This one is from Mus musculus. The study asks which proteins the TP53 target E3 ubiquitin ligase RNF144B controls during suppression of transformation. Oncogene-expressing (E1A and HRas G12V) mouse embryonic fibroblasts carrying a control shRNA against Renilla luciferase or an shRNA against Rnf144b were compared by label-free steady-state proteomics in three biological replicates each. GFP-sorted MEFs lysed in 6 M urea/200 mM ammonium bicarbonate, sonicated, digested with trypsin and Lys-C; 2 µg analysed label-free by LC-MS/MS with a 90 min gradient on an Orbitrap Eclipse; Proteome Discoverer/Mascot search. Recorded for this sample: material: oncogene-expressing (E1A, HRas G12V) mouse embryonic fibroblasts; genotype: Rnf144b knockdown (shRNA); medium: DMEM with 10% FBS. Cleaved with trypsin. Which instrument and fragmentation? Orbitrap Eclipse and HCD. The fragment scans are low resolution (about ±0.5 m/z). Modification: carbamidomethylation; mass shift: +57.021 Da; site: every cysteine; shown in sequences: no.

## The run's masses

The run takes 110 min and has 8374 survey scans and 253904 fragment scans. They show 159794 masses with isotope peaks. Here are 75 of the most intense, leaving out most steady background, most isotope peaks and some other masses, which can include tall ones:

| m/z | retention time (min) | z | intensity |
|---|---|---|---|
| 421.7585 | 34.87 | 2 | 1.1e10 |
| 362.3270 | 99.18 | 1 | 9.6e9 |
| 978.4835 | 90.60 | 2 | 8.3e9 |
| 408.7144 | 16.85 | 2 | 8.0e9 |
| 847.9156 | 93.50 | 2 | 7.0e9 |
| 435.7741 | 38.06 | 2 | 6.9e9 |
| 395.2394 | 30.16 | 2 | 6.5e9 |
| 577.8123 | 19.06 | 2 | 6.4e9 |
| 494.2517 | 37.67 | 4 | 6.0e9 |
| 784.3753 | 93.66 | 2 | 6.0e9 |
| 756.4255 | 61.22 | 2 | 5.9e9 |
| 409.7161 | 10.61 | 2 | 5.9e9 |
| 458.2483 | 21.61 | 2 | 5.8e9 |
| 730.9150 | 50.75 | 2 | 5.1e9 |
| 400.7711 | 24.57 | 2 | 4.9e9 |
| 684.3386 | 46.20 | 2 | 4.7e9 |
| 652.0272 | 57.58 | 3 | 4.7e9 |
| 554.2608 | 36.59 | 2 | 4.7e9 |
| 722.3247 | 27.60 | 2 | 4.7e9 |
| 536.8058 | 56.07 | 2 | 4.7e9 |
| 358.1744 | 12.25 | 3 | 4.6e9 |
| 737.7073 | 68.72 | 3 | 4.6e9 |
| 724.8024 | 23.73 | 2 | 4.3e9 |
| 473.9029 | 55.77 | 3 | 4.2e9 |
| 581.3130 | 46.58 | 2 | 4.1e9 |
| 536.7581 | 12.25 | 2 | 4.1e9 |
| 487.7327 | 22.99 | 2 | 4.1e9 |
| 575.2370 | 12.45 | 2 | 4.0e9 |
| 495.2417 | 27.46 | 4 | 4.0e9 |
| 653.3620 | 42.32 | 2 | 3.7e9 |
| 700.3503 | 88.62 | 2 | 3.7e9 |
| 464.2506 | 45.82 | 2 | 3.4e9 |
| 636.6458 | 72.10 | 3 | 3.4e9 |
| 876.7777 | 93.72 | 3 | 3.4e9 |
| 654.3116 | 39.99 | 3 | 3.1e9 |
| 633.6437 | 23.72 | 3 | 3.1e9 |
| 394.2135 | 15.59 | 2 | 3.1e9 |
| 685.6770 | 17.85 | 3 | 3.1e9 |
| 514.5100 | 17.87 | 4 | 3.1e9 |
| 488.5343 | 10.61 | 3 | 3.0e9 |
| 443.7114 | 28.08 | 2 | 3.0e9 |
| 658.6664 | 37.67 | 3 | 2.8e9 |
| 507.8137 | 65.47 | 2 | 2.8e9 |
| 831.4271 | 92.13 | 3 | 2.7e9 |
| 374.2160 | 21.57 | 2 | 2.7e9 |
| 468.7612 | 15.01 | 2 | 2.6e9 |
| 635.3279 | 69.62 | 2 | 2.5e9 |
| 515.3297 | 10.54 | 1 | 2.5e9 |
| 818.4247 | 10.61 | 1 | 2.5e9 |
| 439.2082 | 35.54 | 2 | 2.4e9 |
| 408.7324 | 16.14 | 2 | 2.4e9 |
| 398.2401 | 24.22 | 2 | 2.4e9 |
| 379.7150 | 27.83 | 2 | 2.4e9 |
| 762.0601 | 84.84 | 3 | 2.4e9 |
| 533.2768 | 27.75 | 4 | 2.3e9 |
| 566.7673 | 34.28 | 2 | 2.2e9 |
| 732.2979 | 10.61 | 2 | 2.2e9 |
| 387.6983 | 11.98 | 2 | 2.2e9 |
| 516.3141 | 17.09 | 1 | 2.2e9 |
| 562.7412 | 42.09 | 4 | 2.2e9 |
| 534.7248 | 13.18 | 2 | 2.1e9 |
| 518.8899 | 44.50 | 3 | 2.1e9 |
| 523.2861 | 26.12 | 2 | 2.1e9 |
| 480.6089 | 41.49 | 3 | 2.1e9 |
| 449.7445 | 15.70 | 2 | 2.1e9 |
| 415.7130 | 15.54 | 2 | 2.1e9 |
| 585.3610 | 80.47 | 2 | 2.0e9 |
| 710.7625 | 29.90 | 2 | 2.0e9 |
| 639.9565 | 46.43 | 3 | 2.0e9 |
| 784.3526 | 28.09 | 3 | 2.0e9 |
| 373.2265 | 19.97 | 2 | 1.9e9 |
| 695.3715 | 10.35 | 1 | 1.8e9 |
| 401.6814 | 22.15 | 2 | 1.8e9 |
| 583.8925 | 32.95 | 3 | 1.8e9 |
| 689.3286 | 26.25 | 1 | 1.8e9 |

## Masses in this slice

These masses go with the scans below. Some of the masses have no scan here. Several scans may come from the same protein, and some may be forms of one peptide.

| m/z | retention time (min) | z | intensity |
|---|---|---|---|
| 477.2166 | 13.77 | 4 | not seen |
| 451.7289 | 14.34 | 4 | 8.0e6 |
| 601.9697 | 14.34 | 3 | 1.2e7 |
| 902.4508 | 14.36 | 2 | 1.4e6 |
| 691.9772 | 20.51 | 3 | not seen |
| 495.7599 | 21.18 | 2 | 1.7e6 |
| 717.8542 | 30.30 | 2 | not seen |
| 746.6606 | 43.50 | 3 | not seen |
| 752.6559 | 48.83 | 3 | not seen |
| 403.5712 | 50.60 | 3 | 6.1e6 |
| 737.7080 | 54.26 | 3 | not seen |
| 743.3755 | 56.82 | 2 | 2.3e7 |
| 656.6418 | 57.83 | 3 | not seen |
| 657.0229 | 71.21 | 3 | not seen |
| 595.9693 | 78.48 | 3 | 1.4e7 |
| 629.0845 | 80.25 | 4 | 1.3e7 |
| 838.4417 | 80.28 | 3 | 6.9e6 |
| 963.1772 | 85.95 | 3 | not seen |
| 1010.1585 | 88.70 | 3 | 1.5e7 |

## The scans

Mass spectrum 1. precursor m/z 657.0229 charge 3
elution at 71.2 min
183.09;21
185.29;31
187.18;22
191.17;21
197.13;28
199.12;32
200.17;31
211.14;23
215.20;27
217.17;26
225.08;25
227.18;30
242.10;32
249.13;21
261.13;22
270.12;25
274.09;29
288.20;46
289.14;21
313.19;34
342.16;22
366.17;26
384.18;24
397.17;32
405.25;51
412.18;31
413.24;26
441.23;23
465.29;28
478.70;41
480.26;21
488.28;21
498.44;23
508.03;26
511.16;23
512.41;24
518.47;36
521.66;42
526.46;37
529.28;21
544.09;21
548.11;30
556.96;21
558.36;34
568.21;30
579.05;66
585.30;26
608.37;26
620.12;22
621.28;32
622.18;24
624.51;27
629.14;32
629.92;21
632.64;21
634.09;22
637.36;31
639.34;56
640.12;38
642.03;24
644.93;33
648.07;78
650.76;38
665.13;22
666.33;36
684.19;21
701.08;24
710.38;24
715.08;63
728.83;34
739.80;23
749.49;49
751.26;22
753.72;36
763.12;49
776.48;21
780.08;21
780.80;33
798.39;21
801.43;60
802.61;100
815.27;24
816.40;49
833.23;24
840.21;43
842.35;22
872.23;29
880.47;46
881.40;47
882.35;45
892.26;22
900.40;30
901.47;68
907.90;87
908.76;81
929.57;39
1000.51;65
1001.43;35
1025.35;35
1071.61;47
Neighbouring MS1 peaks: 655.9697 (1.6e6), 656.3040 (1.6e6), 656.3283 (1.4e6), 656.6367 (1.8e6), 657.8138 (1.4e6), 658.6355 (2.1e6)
Identified fragments: none
Potential peptides: no peptide assigned

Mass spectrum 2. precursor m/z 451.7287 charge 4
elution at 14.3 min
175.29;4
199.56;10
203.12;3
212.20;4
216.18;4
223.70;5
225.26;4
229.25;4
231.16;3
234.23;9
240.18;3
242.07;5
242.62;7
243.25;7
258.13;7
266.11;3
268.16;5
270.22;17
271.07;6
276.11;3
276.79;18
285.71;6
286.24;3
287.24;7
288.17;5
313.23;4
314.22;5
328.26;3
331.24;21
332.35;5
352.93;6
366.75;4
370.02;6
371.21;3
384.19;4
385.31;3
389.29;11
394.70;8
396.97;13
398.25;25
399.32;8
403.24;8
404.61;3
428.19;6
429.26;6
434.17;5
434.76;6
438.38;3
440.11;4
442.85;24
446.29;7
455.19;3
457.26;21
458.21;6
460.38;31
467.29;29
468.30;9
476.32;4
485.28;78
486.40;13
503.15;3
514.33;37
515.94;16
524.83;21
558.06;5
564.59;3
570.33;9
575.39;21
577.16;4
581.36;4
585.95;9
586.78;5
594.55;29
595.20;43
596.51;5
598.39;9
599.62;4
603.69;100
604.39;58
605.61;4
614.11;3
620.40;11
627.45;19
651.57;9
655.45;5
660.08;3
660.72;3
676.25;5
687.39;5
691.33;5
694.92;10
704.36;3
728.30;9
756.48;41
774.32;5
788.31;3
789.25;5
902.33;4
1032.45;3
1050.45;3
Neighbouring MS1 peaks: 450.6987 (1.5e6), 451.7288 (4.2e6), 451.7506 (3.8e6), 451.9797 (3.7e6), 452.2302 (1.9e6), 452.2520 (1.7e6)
Identified fragments: y2 +RR at 331.24 | y3 +N(+0.98) at 446.29 | y5 +EE at 704.36 | y7++ +NT at 460.38 | y8++ +E at 524.83 | y10++ +GT at 603.69 | b2 +RL at 270.22 | b3 +Q at 398.25 | b3++ at 199.56 | b4 +S at 485.28 | b5 +I at 598.39 | b6 +G at 655.45 | b7 +T at 756.48 | y2-H2O at 313.23 | y2-NH3 at 314.22 | y3-NH3 at 429.26 | y8-H2O++ at 515.94 | y11-H2O++ at 651.57 | y12-H2O++ at 694.92 | b4-H2O at 467.29 | b5-NH3 at 581.36 | a4 at 457.26 | a6 at 627.45 | y4 or y9++ at 575.39 | b3 isotope at 399.32 | b4 isotope at 486.40
Potential peptides:
1. RLQSIGTENTEEN(+0.98)RR | high, 95%

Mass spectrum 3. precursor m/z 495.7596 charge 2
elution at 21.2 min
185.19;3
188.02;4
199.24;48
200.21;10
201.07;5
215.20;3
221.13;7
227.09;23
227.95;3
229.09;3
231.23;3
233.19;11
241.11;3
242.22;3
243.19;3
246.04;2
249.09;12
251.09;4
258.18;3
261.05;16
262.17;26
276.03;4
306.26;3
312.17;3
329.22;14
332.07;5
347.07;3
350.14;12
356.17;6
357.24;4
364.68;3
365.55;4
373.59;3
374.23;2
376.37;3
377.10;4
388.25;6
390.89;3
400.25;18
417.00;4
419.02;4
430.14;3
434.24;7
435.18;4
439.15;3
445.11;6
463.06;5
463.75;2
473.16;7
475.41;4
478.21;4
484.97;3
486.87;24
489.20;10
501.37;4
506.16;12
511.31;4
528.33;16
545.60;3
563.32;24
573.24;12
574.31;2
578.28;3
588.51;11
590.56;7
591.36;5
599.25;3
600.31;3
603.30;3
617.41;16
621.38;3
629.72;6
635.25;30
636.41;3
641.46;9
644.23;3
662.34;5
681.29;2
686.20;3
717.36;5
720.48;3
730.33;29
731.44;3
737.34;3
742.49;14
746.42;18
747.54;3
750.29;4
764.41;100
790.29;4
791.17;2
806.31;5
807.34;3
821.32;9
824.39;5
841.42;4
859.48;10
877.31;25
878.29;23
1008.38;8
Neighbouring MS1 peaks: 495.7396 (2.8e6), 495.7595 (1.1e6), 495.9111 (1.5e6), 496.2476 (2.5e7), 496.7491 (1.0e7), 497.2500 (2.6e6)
Identified fragments: y3 +PGR at 329.22 | y4 +A at 400.25 | y5 +Q at 528.33 | y6 +L at 641.46 | y7 +T at 742.49 | b2 +(-17.03)-QH at 249.09 | b3 +T at 350.14 | b6 +LQA at 662.34 | y3-NH3 at 312.17 | y5-NH3 at 511.31 | b5-H2O at 573.24 | a2 at 221.13 | a5 at 563.32 | parent-H2O++ at 486.87
Potential peptides:
1. (-17.03)-QHTLQAPGR | very high, 98%

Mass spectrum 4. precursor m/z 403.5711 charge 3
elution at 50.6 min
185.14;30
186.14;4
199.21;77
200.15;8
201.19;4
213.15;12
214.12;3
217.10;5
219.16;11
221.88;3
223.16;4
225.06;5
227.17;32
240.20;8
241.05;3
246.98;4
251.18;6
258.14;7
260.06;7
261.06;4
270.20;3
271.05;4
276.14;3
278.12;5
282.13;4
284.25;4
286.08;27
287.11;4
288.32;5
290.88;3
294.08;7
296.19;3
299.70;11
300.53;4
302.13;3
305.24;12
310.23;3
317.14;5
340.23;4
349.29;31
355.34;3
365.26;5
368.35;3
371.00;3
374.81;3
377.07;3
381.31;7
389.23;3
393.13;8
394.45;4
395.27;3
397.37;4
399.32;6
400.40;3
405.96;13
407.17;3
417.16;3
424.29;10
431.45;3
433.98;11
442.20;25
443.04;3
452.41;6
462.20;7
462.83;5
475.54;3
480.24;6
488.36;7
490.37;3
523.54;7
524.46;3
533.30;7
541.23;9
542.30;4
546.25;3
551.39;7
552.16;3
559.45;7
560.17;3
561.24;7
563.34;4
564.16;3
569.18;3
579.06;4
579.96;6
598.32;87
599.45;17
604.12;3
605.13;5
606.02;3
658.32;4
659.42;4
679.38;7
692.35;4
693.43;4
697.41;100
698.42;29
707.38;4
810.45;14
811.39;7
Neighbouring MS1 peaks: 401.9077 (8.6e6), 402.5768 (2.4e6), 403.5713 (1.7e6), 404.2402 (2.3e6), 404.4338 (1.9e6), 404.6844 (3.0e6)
Identified fragments: y3 +SAK at 305.24 | y4 +H at 442.20 | y5 +V at 541.23 | y6 +G at 598.32 | y6++ at 299.70 | y7 +V at 697.41 | y7++ at 349.29 | y8 +I at 810.45 | y8++ at 405.96 | b3 +DGL at 286.08 | y4-H2O at 424.29 | a3 at 258.14 | y4 isotope at 443.04 | y5 isotope at 542.30 | y6 isotope at 599.45 | y7 isotope at 698.42 | y8 isotope at 811.39
Potential peptides:
1. DGLLIVGVHSAK | very high, 99%

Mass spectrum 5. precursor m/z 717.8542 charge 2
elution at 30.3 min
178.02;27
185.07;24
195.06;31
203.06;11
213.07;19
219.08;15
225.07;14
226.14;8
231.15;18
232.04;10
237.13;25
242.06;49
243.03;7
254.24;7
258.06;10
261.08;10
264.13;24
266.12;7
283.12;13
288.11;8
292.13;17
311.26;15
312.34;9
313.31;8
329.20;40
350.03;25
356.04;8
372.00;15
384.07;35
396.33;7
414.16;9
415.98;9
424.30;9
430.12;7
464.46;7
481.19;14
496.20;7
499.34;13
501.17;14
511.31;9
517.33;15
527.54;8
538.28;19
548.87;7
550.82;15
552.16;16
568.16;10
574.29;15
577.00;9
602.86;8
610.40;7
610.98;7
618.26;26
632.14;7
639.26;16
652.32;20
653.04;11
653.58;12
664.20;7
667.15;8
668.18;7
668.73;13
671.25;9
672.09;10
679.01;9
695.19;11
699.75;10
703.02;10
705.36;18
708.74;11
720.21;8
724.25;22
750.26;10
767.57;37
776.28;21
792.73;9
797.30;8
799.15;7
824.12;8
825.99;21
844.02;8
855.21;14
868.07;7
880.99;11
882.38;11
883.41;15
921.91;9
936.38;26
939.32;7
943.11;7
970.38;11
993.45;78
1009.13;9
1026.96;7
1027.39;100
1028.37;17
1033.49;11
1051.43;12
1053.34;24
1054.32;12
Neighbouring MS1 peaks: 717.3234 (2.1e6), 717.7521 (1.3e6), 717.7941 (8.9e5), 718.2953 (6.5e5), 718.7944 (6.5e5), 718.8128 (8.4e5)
Identified fragments: y4 at 430.12 | y5 +S at 517.33 | y6 +T at 618.26 | y7 +S at 705.36 | y8 +A at 776.28 | y9 +C at 936.38 | y10 +G at 993.45 | b2 +LQ at 242.06 | b5 +SLG at 499.34 | b2-NH3 at 225.07 | b4-H2O at 424.30 | b5-H2O at 481.19 | b3-H2O or y3-H2O at 311.26 | y3 or b3 at 329.20 | parent-H2O++ at 708.74
Potential peptides:
1. LQSLGCASTSTPGR | very high, 99%

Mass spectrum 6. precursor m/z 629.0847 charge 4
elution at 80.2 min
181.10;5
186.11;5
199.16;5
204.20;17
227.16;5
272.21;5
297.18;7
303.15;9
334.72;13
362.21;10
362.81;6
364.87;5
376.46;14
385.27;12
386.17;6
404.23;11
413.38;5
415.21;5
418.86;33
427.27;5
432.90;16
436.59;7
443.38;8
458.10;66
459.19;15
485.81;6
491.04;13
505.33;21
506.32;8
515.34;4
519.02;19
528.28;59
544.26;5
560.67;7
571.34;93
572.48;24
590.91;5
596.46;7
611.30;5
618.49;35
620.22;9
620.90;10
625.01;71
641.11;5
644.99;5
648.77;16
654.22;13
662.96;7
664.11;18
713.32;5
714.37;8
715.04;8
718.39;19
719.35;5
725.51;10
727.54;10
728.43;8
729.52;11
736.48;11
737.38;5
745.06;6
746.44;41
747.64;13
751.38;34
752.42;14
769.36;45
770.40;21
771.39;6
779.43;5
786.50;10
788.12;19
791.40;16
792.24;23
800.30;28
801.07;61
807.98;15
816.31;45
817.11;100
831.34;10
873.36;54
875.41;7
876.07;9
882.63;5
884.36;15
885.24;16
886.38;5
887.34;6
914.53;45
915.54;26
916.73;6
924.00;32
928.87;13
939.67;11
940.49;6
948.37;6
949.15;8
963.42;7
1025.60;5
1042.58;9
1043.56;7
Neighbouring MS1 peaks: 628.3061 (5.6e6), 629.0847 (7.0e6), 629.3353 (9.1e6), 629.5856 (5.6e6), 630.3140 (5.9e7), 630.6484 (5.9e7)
Identified fragments: y2 +GK at 204.20 | y3 +V at 303.15 | y4 +T at 404.23 | y5 +T at 505.33 | y6 +L at 618.49 | y7 +Q at 746.44 | y9 +PA at 914.53 | y10 +Q at 1042.58 | y12++ +HF at 664.11 | y13++ +T at 714.37 | y14++ +F at 788.12 | y15++ +G at 816.31 | y16++ +L at 873.36 | b2 +DR at 272.21 | b4 +AD at 458.10 | b5 +L at 571.34 | b6++ +P at 334.72 | b7 +T at 769.36 | b7++ at 385.27 | b12++ at 662.96 | b13++ +F at 736.48 | b16++ +QPA at 884.36 | y2-H2O at 186.11 | y10-NH3 at 1025.60 | b7-H2O at 751.38 | b13-H2O++ at 727.54 | b14-H2O++ at 791.40 | b14++ or y22+++ at 800.30 | b4 isotope at 459.19 | y5 isotope at 506.32 | b5 isotope at 572.48 | y7 isotope at 747.64 | b7-H2O isotope at 752.42 | b7 isotope at 770.40 | y9 isotope at 915.54 | y10 isotope at 1043.56
Potential peptides:
1. DRADLPTLGFTHFQPAQLTTVGK | very high, 99%

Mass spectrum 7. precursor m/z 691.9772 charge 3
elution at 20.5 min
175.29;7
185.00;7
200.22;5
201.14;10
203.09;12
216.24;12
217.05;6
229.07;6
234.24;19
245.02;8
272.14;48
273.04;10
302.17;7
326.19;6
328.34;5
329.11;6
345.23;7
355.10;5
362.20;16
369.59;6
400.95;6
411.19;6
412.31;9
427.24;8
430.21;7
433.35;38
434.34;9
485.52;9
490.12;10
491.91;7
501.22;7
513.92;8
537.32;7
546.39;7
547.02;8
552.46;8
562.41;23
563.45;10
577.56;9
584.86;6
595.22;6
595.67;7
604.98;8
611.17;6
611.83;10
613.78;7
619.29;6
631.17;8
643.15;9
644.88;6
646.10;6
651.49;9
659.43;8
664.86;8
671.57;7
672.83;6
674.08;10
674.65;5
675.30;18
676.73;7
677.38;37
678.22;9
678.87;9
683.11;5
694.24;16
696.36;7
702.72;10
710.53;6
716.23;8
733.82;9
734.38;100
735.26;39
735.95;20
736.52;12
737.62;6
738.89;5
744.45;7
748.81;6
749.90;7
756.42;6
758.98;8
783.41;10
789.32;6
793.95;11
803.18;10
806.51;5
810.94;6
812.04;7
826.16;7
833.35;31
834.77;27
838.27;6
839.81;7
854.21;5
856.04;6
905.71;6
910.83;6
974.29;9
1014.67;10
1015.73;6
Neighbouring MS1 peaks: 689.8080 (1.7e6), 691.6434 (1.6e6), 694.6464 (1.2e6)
Identified fragments: none
Potential peptides: none found

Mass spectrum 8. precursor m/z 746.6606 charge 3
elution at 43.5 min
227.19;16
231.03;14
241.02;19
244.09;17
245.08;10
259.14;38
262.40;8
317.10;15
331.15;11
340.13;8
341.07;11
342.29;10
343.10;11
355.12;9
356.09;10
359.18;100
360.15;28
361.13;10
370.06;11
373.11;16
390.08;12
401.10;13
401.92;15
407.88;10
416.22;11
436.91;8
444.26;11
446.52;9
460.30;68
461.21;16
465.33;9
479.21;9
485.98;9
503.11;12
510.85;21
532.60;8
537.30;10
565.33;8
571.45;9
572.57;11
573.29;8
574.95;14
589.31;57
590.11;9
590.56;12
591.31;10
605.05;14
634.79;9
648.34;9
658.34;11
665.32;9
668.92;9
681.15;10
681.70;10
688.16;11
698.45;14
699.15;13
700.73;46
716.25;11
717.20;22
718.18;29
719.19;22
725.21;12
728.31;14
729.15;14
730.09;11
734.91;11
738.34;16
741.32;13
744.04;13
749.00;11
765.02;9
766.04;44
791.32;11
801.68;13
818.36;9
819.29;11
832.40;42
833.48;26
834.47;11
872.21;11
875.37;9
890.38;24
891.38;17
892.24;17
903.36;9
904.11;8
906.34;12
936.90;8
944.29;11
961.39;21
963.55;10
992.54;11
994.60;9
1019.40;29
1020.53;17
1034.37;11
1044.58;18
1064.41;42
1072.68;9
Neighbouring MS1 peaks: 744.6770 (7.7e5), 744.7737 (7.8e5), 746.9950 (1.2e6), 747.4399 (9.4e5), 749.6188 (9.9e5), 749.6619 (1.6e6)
Identified fragments: y3 +PSR at 359.18 | y4 +T at 460.30 | y5 +E at 589.31 | y7 +DQ at 832.40 | y8 +E at 961.39 | b3 +LPE at 340.13 | b7 at 819.29 | b8 +A at 890.38 | b9 +E at 1019.40 | b10++ +E at 574.95 | y2-H2O at 244.09 | b5-NH3 at 573.29 | y3 isotope at 360.15 | y4 isotope at 461.21 | y7 isotope at 833.48 | b8 isotope at 891.38 | b9 isotope at 1020.53
Potential peptides:
1. LPEYSQTAEEEEDQETPSR | very high, 99%

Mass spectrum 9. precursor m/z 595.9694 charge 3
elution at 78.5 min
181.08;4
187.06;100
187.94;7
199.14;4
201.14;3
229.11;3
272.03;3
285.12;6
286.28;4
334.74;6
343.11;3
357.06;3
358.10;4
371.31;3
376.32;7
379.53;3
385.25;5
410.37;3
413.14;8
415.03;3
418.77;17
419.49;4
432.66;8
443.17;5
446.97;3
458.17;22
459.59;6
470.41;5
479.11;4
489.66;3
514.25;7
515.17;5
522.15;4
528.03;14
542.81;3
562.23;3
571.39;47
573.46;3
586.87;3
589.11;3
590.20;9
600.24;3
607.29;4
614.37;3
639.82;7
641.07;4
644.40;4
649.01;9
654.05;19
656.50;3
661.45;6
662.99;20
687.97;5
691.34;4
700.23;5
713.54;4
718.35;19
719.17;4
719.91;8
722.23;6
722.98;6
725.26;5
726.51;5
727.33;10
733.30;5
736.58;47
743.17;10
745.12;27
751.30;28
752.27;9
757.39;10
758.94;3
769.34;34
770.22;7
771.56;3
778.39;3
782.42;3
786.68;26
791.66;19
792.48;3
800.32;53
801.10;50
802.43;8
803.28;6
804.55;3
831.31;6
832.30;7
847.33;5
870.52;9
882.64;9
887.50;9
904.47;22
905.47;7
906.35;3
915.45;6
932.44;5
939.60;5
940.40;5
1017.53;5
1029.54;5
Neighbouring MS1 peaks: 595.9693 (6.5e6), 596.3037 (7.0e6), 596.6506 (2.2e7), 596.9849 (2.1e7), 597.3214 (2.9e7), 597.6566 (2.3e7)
Against scan 6, the neutral mass is about 727.42 Da lighter. The peaks in common include that scan's b4, b5, b7, b12++ and b13++. Shifted by that mass: that scan's y9 to 187.06 (y2 here).
Identified fragments: y2 +PA at 187.06 | y7 at 847.33 | y8 +G at 904.47 | y9 +L at 1017.53 | b3 +DRA at 343.11 | b4 +D at 458.17 | b5 +L at 571.39 | b7 +PT at 769.34 | b8 +L at 882.64 | b9 +G at 939.60 | b12++ +FTH at 662.99 | b13++ +F at 736.58 | b14++ +Q at 800.32 | y8-NH3 at 887.50 | b7-H2O at 751.30 | b12-H2O++ at 654.05 | b13-H2O++ at 727.33 | b14-H2O++ at 791.66 | parent-H2O+++ at 590.20 | b7-H2O isotope at 752.27 | b7 isotope at 770.22 | y8 isotope at 905.47
Potential peptides:
1. DRADLPTLGFTHFQPA | very high, 99%

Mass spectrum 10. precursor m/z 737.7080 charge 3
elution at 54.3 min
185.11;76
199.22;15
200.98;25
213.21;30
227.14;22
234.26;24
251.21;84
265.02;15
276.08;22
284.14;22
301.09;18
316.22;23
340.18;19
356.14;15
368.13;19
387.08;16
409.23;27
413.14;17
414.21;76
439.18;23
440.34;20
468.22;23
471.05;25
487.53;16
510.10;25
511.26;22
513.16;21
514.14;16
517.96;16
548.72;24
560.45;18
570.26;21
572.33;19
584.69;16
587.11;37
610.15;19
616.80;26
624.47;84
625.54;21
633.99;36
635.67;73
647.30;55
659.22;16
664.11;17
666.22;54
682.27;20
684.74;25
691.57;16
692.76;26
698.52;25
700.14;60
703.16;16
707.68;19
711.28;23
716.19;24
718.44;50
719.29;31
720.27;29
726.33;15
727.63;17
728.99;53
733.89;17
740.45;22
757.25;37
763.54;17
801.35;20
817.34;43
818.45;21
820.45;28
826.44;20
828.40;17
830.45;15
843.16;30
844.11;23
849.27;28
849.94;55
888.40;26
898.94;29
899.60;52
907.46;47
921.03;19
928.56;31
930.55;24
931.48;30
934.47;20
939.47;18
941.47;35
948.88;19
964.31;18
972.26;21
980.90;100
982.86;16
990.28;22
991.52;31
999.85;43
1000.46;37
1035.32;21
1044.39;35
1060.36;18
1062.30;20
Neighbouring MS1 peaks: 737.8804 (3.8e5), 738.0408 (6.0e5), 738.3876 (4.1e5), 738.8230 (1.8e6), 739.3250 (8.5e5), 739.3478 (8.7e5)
Identified fragments: none
Potential peptides: not identified

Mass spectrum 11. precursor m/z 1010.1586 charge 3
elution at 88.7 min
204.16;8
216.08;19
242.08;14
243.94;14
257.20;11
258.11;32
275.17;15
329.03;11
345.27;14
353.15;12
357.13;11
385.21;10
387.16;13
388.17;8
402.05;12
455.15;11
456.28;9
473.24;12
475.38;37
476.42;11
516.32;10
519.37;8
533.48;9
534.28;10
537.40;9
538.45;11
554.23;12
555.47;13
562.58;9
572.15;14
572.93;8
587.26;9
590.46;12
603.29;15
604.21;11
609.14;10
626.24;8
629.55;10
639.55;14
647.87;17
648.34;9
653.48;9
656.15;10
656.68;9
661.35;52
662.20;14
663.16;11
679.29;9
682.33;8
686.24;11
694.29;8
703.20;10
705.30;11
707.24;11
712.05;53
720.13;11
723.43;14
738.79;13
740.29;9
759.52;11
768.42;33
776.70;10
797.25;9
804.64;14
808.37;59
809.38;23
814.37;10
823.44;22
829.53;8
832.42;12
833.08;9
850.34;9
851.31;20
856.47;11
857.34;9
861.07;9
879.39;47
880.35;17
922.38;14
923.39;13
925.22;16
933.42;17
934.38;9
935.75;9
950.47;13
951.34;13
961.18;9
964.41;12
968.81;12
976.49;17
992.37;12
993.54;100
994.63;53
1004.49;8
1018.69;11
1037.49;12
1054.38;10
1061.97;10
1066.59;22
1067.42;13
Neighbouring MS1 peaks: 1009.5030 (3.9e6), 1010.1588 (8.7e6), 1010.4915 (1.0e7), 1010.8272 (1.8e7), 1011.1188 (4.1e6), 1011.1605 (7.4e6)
Identified fragments: y2 +QK at 275.17 | y4 +SL at 475.38 | y6 +GE at 661.35 | y7 +F at 808.37 | y8 +A at 879.39 | y9 +N at 993.54 | b3 +SGL at 258.11 | b4 +S at 345.27 | b5 +Q at 473.24 | b8 +VNQ at 814.37 | b11++ +HDI at 590.46 | b13++ +DQ at 712.05 | b14++ +L at 768.42 | b15++ +Q at 832.42 | b19++ at 1018.69 | y2-H2O at 257.20 | y5-NH3 at 587.26 | y9-NH3 at 976.49 | b17++ or b9-H2O at 933.42 | b10 or b20-H2O++ at 1066.59 | y6 isotope at 662.20 | y7 isotope at 809.38 | y8 isotope at 880.35 | y9 isotope at 994.63
Potential peptides:
1. SGLSQVNQHDIDQLQSDAVNAFGESLQK | very high, 99%

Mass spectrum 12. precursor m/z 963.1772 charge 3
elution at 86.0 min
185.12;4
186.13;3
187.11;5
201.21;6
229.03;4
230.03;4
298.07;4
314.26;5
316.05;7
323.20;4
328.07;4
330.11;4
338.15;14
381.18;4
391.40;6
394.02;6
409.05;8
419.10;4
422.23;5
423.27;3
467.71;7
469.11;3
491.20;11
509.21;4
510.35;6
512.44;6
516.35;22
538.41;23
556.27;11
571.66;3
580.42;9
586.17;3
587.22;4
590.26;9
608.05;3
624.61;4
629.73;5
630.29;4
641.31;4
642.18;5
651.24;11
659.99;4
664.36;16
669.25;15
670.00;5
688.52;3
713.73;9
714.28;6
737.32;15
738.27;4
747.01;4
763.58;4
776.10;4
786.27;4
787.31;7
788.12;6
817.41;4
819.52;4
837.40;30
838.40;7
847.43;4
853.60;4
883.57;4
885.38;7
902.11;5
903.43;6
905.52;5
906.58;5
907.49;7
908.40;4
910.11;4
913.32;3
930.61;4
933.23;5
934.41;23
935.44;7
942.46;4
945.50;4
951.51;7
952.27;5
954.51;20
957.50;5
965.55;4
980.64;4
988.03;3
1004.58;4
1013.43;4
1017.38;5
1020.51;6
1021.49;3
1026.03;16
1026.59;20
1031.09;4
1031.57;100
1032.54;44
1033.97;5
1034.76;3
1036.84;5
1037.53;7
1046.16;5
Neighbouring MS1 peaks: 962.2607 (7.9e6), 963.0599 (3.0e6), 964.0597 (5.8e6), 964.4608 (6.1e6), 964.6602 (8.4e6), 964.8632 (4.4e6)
Identified fragments: y9 at 1031.57 | b5 at 556.27 | b6 +L at 669.25 | b11++ at 580.42 | b3-H2O at 338.15 | b6-H2O at 651.24 | b13-H2O++ at 664.36 | y9++ or b10++ at 516.35 | y7 or b8 at 837.40 | b9 or y8 at 934.41 | y19++ or b20++ at 1026.03 | y9 isotope at 1032.54
Potential peptides:
1. EPEAELPAPPQVSVEVALPPPVEHEVK | high, 90%

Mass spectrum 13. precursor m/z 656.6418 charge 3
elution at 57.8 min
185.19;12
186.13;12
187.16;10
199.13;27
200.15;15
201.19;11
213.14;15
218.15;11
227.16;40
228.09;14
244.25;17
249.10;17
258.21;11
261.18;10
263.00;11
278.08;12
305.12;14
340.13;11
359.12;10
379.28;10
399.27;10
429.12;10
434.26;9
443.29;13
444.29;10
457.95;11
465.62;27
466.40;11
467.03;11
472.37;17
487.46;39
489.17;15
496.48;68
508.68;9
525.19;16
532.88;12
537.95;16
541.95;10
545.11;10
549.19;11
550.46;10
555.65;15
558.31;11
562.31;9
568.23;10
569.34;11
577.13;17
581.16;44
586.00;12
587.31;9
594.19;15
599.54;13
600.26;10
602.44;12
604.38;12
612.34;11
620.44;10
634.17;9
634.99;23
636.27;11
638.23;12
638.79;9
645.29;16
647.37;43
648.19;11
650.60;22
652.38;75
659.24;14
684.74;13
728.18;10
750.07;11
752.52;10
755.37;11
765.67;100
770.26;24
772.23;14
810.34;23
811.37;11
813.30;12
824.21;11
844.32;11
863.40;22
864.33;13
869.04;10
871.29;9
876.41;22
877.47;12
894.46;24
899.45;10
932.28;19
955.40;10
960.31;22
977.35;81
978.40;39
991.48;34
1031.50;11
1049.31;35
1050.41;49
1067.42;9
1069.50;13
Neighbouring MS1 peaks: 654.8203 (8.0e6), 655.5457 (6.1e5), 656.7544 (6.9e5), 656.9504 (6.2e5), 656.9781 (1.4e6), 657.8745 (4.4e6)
Identified fragments: y2 +AK at 218.15 | y3 +S at 305.12 | y4 +E at 434.26 | y5 +F at 581.16 | y6 +A at 652.38 | y8 +EL at 894.46 | y9 +P at 991.48 | y9++ at 496.48 | b7 at 863.40 | b8 +N at 977.35 | b8++ at 489.17 | b9++ +P at 537.95 | y9-H2O++ at 487.46 | b7 isotope at 864.33 | b8 isotope at 978.40
Potential peptides:
1. YLYHGNN(+0.98)NPELAFESAK | low, 45%
2. YLYHGN(+0.98)NNPELAFESAK | low, 40%
3. YLYHGNNN(+0.98)PELAFESAK | very low, 5%
The doubt is over which residue is modified.

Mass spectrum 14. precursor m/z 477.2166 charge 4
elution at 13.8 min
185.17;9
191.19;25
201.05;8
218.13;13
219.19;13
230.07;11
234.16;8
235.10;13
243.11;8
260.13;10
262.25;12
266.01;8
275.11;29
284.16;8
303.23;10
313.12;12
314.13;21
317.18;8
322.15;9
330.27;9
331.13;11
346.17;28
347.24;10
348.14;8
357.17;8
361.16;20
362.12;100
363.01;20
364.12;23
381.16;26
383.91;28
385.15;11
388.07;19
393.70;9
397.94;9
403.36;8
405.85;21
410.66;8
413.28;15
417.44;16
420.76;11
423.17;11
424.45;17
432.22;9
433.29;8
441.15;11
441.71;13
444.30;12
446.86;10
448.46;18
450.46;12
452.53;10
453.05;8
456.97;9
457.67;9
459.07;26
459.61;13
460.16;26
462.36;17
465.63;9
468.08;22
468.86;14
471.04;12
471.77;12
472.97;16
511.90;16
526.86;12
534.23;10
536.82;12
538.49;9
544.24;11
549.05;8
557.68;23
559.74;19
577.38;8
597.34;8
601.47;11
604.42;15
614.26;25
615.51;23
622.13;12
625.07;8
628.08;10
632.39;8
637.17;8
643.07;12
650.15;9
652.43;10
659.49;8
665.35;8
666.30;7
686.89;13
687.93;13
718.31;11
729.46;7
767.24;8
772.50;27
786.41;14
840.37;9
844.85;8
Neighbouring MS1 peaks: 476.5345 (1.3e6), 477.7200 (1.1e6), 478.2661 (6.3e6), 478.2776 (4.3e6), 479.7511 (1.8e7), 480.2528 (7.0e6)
Identified fragments: y2 +HK at 284.16 | y3 +P at 381.16 | y4 +Y at 544.24 | y6 +NA at 729.46 | y11++ at 686.89 | y13++ +GN at 772.50 | b2 +FA at 219.19 | b6 at 534.23 | y5-H2O at 597.34
Potential peptides:
1. FAGSGNEEN(+0.98)RNNAYPHK | very low, 35%
2. FAGSGNEENRN(+0.98)NAYPHK | very low, 35%
3. FAGSGNEENRNN(+0.98)AYPHK | very low, 20%
The doubt is over which residue is modified.

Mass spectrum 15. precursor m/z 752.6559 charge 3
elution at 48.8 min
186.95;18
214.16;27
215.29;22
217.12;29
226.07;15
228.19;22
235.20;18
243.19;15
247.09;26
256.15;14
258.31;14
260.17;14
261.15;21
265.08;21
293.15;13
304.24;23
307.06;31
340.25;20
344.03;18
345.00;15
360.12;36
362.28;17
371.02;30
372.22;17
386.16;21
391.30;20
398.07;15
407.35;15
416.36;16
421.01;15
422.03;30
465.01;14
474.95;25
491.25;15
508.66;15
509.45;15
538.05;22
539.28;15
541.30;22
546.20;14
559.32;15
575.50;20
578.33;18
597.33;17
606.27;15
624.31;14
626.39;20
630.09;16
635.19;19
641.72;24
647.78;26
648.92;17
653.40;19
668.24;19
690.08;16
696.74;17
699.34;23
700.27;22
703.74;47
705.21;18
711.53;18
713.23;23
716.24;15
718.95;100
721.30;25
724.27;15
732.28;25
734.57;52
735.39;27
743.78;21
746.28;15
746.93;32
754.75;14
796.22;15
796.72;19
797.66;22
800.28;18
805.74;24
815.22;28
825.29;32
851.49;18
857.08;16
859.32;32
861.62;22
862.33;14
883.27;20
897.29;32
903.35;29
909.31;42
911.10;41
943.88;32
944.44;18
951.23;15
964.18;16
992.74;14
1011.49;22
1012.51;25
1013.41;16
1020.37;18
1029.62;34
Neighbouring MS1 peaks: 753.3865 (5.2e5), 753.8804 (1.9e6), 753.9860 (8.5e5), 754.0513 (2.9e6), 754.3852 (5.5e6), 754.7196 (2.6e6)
Identified fragments: y2 +CK at 307.06 | y3 +D at 422.03 | y7 at 857.08 | y12++ at 705.21 | y16++ at 943.88 | y18++ +GD at 1029.62 | y19+++ +P at 718.95 | b3 +TPG at 256.15 | b4 +D at 371.02 | b7-H2O at 716.24 | y11++ or b12-H2O++ at 647.78 | y8 or b9-H2O at 944.44 | parent-H2O+++ at 746.93
Potential peptides:
1. TPGDYISLDVNHSCSTSDCK | low, 55%

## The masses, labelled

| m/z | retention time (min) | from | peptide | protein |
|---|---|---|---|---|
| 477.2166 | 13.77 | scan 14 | FAGSGNEEN(+0.98)RNNAYPHK (site uncertain) | Nhlrc2 |
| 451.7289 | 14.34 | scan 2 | RLQSIGTENTEEN(+0.98)RR | Aldoa |
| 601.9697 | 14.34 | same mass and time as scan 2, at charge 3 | RLQSIGTENTEEN(+0.98)RR | Aldoa |
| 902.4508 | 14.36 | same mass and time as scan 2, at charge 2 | RLQSIGTENTEEN(+0.98)RR | Aldoa |
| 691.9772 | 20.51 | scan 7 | unknown | - |
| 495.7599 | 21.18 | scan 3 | (-17.03)-QHTLQAPGR | Hspa14 |
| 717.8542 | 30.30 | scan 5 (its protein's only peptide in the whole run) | LQSLGCASTSTPGR | Cdca5 (rests on one peptide) |
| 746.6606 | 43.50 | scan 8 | LPEYSQTAEEEEDQETPSR | Acin1 |
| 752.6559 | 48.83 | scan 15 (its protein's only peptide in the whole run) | TPGDYISLDVNHSCSTSDCK (uncertain) | Gcfc2, if the peptide is right (rests on one peptide) |
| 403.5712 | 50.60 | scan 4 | DGLLIVGVHSAK | Nhlrc2 |
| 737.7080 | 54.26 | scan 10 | unknown | - |
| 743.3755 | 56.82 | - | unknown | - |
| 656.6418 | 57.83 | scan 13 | YLYHGNN(+0.98)NPELAFESAK (site uncertain) | Nup205 |
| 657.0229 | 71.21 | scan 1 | unknown | - |
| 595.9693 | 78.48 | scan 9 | DRADLPTLGFTHFQPA | Adsl |
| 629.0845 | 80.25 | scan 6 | DRADLPTLGFTHFQPAQLTTVGK | Adsl |
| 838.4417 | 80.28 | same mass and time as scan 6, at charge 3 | DRADLPTLGFTHFQPAQLTTVGK | Adsl |
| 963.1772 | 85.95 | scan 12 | EPEAELPAPPQVSVEVALPPPVEHEVK | Acin1 |
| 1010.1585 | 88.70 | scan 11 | SGLSQVNQHDIDQLQSDAVNAFGESLQK | Nup205 |

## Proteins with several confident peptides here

- Scans 4 and 14: 2 peptides of NHL repeat-containing protein 2 (Nhlrc2, Q8BZW8). These scans cover residues 111-122 and 390-406 of its 725 residues.
- Scans 6 and 9: 2 peptides of Adenylosuccinate lyase (Adsl, P54822). These scans cover residues 148-170 of its 484 residues.
- Scans 8 and 12: 2 peptides of Apoptotic chromatin condensation inducer in the nucleus (Acin1, Q9JIX8). These scans cover residues 238-256 and 942-968 of its 1338 residues.
- Scans 11 and 13: 2 peptides of MKIAA0225 protein (Nup205, Q6ZQG1). These scans cover residues 961-977 and 2005-2032 of its 2067 residues.